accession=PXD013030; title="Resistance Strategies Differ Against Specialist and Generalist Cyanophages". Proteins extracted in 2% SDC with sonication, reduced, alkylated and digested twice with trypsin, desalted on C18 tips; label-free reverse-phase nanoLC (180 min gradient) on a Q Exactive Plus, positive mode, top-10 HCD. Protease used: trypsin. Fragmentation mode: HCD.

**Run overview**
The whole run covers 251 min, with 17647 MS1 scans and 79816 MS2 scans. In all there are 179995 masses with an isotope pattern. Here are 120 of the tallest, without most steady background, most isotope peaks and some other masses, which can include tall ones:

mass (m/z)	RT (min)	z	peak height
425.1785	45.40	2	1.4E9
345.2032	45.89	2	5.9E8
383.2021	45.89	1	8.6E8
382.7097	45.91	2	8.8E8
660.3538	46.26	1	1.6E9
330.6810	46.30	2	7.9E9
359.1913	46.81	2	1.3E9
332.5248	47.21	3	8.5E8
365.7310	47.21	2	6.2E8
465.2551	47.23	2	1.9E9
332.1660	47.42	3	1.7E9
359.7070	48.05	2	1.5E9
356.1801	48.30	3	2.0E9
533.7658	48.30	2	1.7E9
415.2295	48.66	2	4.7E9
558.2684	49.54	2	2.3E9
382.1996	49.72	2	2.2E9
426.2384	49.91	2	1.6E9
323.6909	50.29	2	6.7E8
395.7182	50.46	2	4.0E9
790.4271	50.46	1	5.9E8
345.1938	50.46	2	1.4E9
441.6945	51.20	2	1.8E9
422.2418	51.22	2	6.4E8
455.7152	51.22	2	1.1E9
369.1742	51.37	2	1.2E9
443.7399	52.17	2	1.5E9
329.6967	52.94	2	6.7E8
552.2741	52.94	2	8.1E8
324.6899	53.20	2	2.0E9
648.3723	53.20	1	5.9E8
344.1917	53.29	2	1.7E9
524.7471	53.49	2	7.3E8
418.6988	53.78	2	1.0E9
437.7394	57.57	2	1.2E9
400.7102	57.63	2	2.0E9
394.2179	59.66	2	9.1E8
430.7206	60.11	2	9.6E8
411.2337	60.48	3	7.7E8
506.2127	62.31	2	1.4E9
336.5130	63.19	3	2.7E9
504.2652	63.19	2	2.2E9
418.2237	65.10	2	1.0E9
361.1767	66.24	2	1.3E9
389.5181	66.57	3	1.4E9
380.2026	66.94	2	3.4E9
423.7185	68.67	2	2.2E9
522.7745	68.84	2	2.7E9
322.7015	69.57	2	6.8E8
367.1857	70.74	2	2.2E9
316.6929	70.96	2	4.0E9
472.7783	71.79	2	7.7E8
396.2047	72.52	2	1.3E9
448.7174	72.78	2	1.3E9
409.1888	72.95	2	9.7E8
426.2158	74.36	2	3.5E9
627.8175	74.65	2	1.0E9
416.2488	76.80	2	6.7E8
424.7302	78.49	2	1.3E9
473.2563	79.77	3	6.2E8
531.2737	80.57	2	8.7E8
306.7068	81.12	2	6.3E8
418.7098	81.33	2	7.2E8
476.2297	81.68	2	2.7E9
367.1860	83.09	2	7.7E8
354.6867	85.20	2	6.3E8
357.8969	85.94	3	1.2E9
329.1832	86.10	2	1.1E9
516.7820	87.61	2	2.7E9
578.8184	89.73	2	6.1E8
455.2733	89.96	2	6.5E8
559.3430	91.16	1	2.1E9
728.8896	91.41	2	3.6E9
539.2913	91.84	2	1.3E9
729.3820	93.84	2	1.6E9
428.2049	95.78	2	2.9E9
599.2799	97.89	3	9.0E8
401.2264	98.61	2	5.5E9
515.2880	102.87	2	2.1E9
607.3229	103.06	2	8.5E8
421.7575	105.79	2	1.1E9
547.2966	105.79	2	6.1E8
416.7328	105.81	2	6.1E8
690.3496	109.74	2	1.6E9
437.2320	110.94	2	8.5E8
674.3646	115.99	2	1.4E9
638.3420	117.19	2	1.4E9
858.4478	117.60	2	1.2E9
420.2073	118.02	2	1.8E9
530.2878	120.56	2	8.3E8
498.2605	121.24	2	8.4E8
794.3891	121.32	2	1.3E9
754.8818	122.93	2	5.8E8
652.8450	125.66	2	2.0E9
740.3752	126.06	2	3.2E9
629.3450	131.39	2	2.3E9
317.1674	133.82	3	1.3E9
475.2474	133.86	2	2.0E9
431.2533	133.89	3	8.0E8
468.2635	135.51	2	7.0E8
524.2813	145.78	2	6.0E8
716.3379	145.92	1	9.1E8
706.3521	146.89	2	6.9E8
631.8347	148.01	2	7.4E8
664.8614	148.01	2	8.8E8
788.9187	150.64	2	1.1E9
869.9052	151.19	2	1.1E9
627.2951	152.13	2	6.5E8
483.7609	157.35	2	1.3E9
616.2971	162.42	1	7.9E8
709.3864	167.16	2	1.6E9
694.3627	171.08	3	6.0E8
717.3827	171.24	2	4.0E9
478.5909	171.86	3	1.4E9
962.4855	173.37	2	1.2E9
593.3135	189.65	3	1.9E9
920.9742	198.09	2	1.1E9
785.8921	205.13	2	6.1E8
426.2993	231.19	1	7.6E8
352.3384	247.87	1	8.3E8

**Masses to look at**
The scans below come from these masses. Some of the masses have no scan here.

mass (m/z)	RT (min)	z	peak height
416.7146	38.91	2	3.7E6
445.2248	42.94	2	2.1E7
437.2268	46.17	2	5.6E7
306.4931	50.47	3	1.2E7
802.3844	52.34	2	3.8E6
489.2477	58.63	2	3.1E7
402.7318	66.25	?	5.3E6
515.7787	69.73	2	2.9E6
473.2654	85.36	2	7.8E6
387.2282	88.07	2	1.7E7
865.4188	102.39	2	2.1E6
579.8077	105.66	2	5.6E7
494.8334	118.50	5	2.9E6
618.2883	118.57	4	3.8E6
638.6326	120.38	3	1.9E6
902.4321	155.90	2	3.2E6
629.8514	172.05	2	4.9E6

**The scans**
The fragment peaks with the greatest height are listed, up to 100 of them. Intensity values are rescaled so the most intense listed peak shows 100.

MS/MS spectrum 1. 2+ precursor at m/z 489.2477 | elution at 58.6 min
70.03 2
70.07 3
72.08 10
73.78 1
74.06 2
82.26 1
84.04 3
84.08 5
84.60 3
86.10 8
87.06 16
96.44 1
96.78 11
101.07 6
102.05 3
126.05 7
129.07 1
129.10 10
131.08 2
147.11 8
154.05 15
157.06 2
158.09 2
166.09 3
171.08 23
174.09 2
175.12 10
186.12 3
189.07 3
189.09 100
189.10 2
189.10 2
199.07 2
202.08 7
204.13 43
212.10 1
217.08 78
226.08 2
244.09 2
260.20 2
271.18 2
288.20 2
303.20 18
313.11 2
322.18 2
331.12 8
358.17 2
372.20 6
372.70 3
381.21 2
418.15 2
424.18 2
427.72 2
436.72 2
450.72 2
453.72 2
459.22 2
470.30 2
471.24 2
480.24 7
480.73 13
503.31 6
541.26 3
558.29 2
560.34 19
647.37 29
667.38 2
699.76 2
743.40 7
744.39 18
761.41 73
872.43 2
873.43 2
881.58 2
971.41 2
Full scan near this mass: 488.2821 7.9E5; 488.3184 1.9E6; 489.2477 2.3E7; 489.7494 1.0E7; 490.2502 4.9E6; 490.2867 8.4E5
Identified fragments:
147.11 → y1
204.13 → y2
303.20 → y3
503.31 → y5
560.34 → y6
647.37 → y7
761.41 → y8
381.21 → y8^2
217.08 → b2
331.12 → b3
418.15 → b4
129.10 → y1-H2O
186.12 → y2-H2O
743.40 → y8-H2O
744.39 → y8-NH3
372.20 → y8-H2O^2
372.70 → y8-NH3^2
872.43 → y9-H2O
873.43 → y9-NH3
436.72 → y9-H2O^2
199.07 → b2-H2O
313.11 → b3-H2O
189.09 → a2
480.24 → parent-H2O^2
480.73 → parent-NH3^2
174.09 → internal NS-CO
202.08 → internal NS
226.08 → internal EN-H2O
244.09 → internal EN
72.08 → imm V
84.04 → imm E-H2O
84.08 → imm K-NH3
86.10 → imm L/I
87.06 → imm N
102.05 → imm E
Matches:
  SENSGSLVGK, probability 99%

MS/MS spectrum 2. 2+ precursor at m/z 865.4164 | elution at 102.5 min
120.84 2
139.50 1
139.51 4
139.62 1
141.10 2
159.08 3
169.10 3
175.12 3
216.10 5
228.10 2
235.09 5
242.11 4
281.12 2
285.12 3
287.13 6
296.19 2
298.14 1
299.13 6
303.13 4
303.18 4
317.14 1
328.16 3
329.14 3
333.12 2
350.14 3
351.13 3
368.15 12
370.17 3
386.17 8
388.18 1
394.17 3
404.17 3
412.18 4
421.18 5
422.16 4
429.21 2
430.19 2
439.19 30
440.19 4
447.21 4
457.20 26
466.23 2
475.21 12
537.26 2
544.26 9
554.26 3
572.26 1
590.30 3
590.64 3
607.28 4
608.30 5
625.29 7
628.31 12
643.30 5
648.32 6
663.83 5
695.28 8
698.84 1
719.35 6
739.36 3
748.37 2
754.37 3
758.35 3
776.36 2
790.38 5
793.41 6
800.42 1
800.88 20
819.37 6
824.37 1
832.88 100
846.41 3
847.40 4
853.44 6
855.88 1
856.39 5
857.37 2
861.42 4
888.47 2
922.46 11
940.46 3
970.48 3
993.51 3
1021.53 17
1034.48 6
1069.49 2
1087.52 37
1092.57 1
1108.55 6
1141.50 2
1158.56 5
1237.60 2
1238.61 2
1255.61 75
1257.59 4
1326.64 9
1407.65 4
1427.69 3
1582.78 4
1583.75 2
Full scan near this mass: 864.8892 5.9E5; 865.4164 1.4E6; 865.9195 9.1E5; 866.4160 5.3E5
Identified fragments:
235.09 → y2
648.32 → y5
719.35 → y6
790.38 → y7
861.42 → y8
1087.52 → y10
544.26 → y10^2
1158.56 → y11
1255.61 → y12
628.31 → y12^2
1326.64 → y13
663.83 → y13^2
1427.69 → y14
159.08 → b2
216.10 → b3
303.13 → b4
404.17 → b5
475.21 → b6
572.26 → b7
643.30 → b8
698.84 → b15^2
748.37 → b16^2
1237.60 → y12-H2O
285.12 → b4-H2O
386.17 → b5-H2O
457.20 → b6-H2O
554.26 → b7-H2O
625.29 → b8-H2O
739.36 → b16-H2O^2
447.21 → a6
141.10 → internal AP-CO
169.10 → internal AP
298.14 → internal APE
317.14 → internal AGST
537.26 → internal PAPEAA
1238.61 → y12-H2O isotope
Matches:
  SAGSTAPAPEAAAK(cam)EVSE, probability 55%
  SAGSTAPAPEAAAKE(cam)VSE, probability 15%
The peaks do not settle the modification site.

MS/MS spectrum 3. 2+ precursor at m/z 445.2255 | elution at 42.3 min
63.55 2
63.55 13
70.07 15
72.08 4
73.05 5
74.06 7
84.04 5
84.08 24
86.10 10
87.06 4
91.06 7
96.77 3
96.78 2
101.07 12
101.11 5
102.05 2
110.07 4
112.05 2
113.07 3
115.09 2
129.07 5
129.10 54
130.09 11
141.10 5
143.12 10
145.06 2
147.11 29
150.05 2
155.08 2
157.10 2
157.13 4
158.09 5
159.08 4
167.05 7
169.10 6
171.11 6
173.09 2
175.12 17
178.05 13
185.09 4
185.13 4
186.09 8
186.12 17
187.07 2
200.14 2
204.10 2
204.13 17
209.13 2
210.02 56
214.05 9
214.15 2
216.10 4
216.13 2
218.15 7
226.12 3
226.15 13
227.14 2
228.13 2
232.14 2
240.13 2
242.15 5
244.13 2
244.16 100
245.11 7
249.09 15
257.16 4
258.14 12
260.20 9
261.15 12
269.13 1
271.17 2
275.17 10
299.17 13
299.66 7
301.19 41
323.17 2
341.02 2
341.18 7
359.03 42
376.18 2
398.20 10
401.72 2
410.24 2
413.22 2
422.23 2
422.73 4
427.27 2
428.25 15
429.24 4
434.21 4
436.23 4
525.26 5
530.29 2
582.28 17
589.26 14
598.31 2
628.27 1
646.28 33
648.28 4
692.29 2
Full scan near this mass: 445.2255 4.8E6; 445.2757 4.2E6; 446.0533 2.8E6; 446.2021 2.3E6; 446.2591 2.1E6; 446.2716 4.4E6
Identified fragments: no ion series assigned
Matches: unassigned

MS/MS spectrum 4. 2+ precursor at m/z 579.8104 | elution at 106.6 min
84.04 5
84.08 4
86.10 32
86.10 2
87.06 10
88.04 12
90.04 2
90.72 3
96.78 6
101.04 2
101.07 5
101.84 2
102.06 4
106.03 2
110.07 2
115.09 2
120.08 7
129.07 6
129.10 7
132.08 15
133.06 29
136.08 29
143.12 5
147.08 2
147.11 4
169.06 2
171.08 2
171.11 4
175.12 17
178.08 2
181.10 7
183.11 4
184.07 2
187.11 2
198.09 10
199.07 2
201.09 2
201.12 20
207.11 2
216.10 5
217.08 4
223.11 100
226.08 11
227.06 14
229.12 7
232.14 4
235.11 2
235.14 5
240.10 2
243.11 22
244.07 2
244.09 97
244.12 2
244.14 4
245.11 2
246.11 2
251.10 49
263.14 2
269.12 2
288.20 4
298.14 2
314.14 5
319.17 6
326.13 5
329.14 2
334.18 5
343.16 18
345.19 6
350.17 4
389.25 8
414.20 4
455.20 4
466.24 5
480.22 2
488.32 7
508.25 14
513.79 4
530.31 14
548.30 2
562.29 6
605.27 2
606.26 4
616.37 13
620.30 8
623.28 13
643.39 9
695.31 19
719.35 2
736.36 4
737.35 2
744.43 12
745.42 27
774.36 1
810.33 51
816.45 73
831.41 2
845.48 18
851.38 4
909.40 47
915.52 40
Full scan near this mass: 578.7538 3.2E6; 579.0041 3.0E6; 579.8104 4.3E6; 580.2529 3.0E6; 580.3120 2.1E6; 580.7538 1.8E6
Identified fragments:
175.12 → y1
288.20 → y2
389.25 → y3
488.32 → y4
616.37 → y5
745.42 → y6
816.45 → y7
915.52 → y8
244.09 → b2
343.16 → b3
414.20 → b4
226.08 → b2-H2O
227.06 → b2-NH3
326.13 → b3-NH3
88.04 → a1
216.10 → a2
329.14 → internal AEQ
84.04 → imm E-H2O
86.10 → imm L/I
101.07 → imm Q
102.06 → imm E
Matches:
  DQVAEQVTLR, probability 99%

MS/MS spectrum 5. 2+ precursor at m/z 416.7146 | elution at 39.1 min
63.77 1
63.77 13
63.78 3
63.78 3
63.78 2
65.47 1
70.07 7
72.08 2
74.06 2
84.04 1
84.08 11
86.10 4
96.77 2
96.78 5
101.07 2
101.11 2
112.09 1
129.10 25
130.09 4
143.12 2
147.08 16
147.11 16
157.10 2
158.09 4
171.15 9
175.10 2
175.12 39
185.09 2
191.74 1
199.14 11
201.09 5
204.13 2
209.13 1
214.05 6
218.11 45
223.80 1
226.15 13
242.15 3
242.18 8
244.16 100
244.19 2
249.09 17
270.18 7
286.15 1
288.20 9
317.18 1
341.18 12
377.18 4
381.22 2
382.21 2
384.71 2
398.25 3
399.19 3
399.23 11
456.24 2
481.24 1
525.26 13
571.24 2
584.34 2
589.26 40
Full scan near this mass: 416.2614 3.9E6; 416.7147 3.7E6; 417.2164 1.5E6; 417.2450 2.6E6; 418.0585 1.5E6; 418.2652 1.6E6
Identified fragments:
147.11 → y1
244.16 → y2
456.24 → y4
584.34 → y5
249.09 → b2
377.18 → b3
589.26 → b5
129.10 → y1-H2O
130.09 → y1-NH3
226.15 → y2-H2O
341.18 → y3-H2O
185.09 → b2-CH4SO
525.26 → b5-CH4SO
74.06 → a1
384.71 → parent-CH4SO^2
70.07 → imm P
84.08 → imm K-NH3
101.11 → imm K
Matches:
  TM(ox)KPDPK, probability 98%

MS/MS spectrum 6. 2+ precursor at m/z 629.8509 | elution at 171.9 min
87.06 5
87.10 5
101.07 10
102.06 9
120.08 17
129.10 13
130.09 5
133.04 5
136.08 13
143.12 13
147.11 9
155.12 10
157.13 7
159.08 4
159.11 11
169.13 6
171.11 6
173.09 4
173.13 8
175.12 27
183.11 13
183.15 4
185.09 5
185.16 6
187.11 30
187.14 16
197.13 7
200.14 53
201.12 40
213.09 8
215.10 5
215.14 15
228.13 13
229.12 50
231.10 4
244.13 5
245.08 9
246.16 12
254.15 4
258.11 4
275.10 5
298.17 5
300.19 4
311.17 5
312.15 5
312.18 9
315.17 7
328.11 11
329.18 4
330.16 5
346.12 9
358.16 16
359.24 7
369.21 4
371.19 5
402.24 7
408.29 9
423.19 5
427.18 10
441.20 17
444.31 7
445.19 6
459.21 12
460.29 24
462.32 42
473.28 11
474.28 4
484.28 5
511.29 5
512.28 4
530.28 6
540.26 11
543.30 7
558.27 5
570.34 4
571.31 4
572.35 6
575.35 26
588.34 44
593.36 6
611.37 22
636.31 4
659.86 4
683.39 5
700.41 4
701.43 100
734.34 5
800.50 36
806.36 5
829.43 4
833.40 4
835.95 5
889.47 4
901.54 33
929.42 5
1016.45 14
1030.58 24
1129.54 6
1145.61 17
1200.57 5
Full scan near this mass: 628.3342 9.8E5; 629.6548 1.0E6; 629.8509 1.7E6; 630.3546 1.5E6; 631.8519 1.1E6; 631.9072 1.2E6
Identified fragments:
175.12 → y1
246.16 → y2
359.24 → y3
460.29 → y4
588.34 → y5
701.43 → y6
800.50 → y7
901.54 → y8
1030.58 → y9
1145.61 → y10
229.12 → b2
358.16 → b3
459.21 → b4
558.27 → b5
570.34 → y5-H2O
571.31 → y5-NH3
441.20 → b4-H2O
540.26 → b5-H2O
201.12 → a2
330.16 → a3
530.28 → a5
187.14 → internal TL-CO
197.13 → internal TL-H2O
213.09 → internal ET-H2O
215.14 → internal TL
231.10 → internal ET
245.08 → internal DE
328.11 → internal DET-H2O
346.12 → internal DET
445.19 → internal DETV
101.07 → imm Q
102.06 → imm E
Matches:
  LDETVLQTLAR, probability 99%

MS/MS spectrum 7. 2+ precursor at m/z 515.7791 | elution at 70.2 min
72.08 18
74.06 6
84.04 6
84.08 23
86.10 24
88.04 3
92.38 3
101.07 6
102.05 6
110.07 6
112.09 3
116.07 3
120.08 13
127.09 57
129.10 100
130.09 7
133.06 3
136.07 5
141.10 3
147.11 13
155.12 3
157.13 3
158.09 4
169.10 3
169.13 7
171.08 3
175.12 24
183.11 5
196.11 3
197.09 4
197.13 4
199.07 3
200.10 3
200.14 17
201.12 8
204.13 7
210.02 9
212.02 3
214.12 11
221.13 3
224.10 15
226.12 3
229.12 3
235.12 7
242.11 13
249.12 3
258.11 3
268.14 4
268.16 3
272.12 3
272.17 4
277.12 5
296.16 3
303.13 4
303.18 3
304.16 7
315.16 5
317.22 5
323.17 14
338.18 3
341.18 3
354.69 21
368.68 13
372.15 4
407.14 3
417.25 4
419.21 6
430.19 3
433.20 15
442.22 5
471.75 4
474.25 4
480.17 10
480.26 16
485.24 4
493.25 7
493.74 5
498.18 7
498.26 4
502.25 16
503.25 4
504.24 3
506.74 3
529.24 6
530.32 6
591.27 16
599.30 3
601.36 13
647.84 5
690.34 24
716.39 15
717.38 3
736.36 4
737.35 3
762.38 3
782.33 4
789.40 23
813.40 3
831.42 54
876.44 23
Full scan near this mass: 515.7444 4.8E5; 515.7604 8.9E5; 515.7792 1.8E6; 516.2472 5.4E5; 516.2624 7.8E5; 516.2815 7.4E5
Identified fragments:
175.12 → y1
304.16 → y2
417.25 → y3
601.36 → y5
716.39 → y6
831.42 → y7
480.26 → y8^2
200.14 → b2
315.16 → b3
430.19 → b4
158.09 → y1-NH3
813.40 → y7-H2O
471.75 → y8-NH3^2
183.11 → b2-NH3
242.11 → b5-H2O^2
84.04 → imm E-H2O
84.08 → imm K-NH3
86.10 → imm L/I
88.04 → imm D
102.05 → imm E
112.09 → imm R-NH3
Matches:
  AKDDALIER, probability 99%

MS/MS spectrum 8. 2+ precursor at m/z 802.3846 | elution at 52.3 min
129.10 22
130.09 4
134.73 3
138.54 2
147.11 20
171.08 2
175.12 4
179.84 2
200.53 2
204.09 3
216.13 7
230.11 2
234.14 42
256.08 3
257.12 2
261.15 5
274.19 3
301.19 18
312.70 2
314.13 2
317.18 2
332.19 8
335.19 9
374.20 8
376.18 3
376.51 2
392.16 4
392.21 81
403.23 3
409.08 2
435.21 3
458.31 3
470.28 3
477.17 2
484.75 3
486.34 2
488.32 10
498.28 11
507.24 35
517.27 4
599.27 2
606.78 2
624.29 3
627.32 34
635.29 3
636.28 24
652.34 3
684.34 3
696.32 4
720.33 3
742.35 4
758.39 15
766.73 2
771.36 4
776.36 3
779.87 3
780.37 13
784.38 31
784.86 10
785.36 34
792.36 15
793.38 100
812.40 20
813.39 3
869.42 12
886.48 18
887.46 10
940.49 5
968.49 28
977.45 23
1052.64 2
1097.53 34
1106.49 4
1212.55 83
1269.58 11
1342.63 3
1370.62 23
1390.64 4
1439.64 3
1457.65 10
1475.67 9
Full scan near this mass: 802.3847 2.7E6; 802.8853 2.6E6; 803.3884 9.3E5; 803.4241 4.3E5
Identified fragments:
147.11 → y1
234.14 → y2
335.19 → y3
392.21 → y4
507.24 → y5
636.28 → y6
792.36 → y8
977.45 → y10
1106.49 → y11
1390.64 → y14
498.28 → b4
627.32 → b5
684.34 → b6
812.40 → b7
869.42 → b8
435.21 → b8^2
968.49 → b9
484.75 → b9^2
1097.53 → b10
1212.55 → b11
606.78 → b11^2
1269.58 → b12
635.29 → b12^2
1370.62 → b13
1457.65 → b14
129.10 → y1-H2O
130.09 → y1-NH3
216.13 → y2-H2O
317.18 → y3-H2O
374.20 → y4-H2O
1439.64 → b14-H2O
720.33 → b14-H2O^2
470.28 → a4
940.49 → a9
1342.63 → a13
793.38 → parent-H2O^2
Matches:
  (cam)-RGQVEGQGVEDGTSK, probability 30%

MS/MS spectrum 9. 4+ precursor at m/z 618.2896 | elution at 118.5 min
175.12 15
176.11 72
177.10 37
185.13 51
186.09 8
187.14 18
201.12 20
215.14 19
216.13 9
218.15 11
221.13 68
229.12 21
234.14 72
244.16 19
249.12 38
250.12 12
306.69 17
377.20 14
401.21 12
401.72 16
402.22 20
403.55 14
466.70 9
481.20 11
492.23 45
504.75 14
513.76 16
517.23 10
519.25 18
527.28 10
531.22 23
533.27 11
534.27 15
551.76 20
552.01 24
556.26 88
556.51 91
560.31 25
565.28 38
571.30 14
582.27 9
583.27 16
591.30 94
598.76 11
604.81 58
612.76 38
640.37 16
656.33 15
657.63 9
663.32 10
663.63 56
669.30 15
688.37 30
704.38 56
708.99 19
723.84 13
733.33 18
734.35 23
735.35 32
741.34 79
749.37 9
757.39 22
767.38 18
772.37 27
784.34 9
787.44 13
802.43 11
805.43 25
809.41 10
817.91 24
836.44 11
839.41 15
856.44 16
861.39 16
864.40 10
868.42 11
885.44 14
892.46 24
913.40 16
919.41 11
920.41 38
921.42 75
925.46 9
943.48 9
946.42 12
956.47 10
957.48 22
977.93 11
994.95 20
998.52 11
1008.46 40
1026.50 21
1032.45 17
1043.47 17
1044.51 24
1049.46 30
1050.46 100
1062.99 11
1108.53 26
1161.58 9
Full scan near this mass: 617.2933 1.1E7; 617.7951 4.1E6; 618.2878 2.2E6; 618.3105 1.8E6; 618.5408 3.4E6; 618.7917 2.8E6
Identified fragments:
234.14 → y2
656.33 → y6
885.44 → y8
998.52 → y9
1161.58 → y10
977.93 → y16^2
1062.99 → y18^2
708.99 → y18^3
741.34 → y19^3
556.26 → y19^4
249.12 → b2
216.13 → y2-H2O
868.42 → y8-NH3
221.13 → a2
556.51 → y19^4 isotope
Matches:
  FTPGIEC(cam)HTHEYIQTGHLDSK, probability 99%

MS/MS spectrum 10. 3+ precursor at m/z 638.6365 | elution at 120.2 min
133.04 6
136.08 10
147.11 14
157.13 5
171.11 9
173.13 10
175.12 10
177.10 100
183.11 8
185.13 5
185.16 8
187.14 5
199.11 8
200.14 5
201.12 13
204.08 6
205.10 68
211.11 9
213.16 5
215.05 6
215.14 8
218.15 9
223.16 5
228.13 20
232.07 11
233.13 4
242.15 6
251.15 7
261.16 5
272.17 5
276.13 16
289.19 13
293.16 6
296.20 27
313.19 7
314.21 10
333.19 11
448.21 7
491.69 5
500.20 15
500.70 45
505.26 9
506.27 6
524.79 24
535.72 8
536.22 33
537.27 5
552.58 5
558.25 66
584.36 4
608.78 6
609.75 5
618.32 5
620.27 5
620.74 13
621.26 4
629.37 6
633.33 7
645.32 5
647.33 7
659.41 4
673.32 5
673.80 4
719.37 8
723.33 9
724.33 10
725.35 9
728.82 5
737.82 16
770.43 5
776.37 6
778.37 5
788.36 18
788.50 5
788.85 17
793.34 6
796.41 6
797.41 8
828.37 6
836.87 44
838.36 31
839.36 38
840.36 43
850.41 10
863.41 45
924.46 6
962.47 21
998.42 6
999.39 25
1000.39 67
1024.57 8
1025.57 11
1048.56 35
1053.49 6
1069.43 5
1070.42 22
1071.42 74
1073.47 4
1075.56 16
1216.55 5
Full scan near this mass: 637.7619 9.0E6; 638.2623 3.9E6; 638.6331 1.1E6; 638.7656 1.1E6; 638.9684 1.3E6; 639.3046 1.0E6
Identified fragments:
175.12 → y1
333.19 → y3
448.21 → y4
633.33 → y5
1053.49 → y8
1216.55 → y9
608.78 → y9^2
737.82 → y11^2
836.87 → y13^2
558.25 → y13^3
242.15 → b3
778.37 → y6-H2O
728.82 → y11-H2O^2
136.08 → imm Y
Matches:
  AGIPTEEYEQYK(cam)DGTR, probability 40%

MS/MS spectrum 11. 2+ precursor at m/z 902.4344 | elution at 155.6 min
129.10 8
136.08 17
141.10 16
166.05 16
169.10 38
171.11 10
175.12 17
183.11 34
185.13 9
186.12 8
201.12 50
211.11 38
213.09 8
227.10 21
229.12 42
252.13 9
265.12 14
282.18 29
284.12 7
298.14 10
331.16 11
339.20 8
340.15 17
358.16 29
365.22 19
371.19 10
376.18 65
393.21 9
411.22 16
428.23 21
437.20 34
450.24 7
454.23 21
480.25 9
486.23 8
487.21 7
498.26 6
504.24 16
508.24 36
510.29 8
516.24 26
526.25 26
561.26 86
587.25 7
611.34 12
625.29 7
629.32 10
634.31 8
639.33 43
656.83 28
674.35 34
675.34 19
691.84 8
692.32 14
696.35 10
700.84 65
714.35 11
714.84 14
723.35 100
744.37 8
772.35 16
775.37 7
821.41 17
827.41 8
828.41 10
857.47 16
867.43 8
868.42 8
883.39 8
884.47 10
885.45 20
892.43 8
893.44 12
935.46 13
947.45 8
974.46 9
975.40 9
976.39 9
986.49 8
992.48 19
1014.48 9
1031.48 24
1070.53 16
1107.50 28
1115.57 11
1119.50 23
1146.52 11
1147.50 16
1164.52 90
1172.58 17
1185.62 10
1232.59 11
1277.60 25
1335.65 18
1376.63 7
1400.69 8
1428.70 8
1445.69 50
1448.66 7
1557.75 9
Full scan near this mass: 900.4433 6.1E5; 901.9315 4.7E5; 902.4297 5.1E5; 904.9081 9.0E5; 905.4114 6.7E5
Identified fragments: no ion series assigned
Matches: unassigned

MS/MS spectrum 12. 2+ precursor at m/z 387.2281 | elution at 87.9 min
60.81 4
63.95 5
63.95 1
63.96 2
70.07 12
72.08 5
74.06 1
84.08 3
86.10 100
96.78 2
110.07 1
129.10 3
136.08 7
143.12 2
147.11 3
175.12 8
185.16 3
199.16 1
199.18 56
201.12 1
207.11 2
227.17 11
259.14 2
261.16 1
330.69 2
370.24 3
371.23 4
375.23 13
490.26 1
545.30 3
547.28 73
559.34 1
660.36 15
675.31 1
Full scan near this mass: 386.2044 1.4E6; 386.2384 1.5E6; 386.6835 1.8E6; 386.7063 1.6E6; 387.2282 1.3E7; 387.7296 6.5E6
Identified fragments:
175.12 → y1
375.23 → y3
490.26 → y4
547.28 → y5
660.36 → y6
330.69 → y6^2
227.17 → b2
259.14 → y2-NH3
199.18 → a2
201.12 → internal VT
72.08 → imm V
74.06 → imm T
86.10 → imm L/I
Matches:
  LLGDVTR, probability 98%

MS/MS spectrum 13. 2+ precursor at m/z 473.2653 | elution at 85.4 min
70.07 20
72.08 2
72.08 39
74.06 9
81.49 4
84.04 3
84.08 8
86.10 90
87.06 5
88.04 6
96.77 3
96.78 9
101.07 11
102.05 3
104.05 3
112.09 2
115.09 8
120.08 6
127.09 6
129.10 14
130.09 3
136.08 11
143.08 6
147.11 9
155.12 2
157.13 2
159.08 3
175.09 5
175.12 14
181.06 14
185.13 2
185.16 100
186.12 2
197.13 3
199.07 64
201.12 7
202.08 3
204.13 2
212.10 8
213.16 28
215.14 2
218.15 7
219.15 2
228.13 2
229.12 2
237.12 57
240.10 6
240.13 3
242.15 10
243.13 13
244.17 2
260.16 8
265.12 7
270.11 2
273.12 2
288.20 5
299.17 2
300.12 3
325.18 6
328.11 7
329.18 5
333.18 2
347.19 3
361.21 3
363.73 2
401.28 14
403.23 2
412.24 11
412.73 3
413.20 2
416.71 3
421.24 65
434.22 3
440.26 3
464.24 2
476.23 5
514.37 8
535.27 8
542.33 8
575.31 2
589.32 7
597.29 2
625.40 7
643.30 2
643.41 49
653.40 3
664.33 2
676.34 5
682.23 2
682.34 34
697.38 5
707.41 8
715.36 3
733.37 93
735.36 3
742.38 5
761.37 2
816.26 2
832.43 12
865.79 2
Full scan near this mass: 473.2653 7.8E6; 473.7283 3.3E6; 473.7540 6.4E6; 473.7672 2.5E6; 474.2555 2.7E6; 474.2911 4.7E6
Identified fragments:
147.11 → y1
218.15 → y2
347.19 → y3
476.23 → y4
589.32 → y5
676.34 → y6
733.37 → y7
832.43 → y8
213.16 → b2
129.10 → y1-H2O
130.09 → y1-NH3
201.12 → y2-NH3
329.18 → y3-H2O
715.36 → y7-H2O
185.16 → a2
72.08 → imm V
84.04 → imm E-H2O
84.08 → imm K-NH3
86.10 → imm L/I
102.05 → imm E
Matches:
  LVGSIEEAK, probability 99%

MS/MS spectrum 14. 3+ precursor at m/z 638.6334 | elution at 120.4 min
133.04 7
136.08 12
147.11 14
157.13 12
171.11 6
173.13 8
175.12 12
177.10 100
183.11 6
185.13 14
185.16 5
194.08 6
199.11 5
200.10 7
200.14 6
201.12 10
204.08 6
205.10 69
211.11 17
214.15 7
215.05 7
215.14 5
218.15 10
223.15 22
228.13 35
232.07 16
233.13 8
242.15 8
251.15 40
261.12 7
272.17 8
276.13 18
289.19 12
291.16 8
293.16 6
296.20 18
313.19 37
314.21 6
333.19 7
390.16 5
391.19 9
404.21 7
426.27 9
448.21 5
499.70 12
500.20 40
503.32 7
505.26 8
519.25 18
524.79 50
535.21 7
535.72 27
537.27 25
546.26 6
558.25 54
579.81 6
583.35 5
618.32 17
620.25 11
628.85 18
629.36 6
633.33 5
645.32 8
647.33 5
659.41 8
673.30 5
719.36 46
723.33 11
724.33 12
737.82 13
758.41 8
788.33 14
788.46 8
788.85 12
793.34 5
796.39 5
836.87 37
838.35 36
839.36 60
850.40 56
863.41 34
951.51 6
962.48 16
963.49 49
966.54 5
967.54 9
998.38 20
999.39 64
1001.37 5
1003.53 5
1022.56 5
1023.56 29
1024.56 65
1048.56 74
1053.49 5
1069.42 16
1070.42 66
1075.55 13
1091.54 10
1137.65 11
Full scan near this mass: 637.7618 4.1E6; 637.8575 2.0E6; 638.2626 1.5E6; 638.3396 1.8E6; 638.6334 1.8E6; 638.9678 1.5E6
Identified fragments:
175.12 → y1
333.19 → y3
448.21 → y4
633.33 → y5
796.39 → y6
1053.49 → y8
673.30 → y10^2
737.82 → y11^2
836.87 → y13^2
558.25 → y13^3
242.15 → b3
214.15 → a3
136.08 → imm Y
Matches:
  AGIPTEEYEQYK(cam)DGTR, probability 40%

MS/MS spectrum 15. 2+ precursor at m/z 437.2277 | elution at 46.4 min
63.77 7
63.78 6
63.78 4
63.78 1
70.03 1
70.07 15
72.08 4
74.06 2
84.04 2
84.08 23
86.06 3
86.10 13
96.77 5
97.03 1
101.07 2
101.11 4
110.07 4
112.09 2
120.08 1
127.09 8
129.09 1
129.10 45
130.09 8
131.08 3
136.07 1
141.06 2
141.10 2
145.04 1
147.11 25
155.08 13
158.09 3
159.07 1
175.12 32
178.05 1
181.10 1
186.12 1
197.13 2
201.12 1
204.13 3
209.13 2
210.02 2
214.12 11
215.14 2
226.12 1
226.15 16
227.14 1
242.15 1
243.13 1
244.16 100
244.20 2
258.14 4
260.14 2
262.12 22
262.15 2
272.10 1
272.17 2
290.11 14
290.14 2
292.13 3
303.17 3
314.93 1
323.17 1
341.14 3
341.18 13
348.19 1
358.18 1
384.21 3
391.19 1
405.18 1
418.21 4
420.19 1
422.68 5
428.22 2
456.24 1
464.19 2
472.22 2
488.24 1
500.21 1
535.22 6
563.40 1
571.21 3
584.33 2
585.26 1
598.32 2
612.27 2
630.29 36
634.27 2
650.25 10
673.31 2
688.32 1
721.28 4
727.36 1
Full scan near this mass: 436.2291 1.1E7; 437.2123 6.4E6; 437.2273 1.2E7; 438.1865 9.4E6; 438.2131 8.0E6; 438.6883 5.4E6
Compared with scan 5, the neutral mass is about 41.03 Da heavier. The peaks in common include that scan's y1, y2, y4 and y5. Moved by the same mass: that scan's b2 to 290.11, b3 to 418.21, b5 to 630.29.
Identified fragments:
147.11 → y1
244.16 → y2
456.24 → y4
584.33 → y5
159.07 → b1
290.11 → b2
418.21 → b3
630.29 → b5
129.10 → y1-H2O
130.09 → y1-NH3
226.15 → y2-H2O
227.14 → y2-NH3
341.18 → y3-H2O
272.10 → b2-H2O
612.27 → b5-H2O
131.08 → a1
262.12 → a2
428.22 → parent-H2O^2
260.14 → internal MK
472.22 → internal MKPD
70.07 → imm P
74.06 → imm T
84.08 → imm K-NH3
101.11 → imm K
Matches:
  (cam)-TMKPDPK, probability 70%
  TM(cam)KPDPK, probability 15%
The peaks do not settle the modification site.

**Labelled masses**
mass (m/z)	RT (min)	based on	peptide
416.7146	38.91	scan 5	TM(ox)KPDPK
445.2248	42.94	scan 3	not assigned
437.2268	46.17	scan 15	(cam)-TMKPDPK (site uncertain)
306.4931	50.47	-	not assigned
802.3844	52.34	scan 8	(cam)-RGQVEGQGVEDGTSK (only a guess)
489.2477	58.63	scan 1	SENSGSLVGK
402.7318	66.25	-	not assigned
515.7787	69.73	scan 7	AKDDALIER
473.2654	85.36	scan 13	LVGSIEEAK
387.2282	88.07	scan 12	LLGDVTR
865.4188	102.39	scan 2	SAGSTAPAPEAAAK(cam)EVSE (uncertain)
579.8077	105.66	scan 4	DQVAEQVTLR
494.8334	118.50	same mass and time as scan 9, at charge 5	FTPGIEC(cam)HTHEYIQTGHLDSK
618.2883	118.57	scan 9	FTPGIEC(cam)HTHEYIQTGHLDSK
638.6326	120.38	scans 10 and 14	AGIPTEEYEQYK(cam)DGTR (only a guess)
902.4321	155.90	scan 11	not assigned
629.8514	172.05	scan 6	LDETVLQTLAR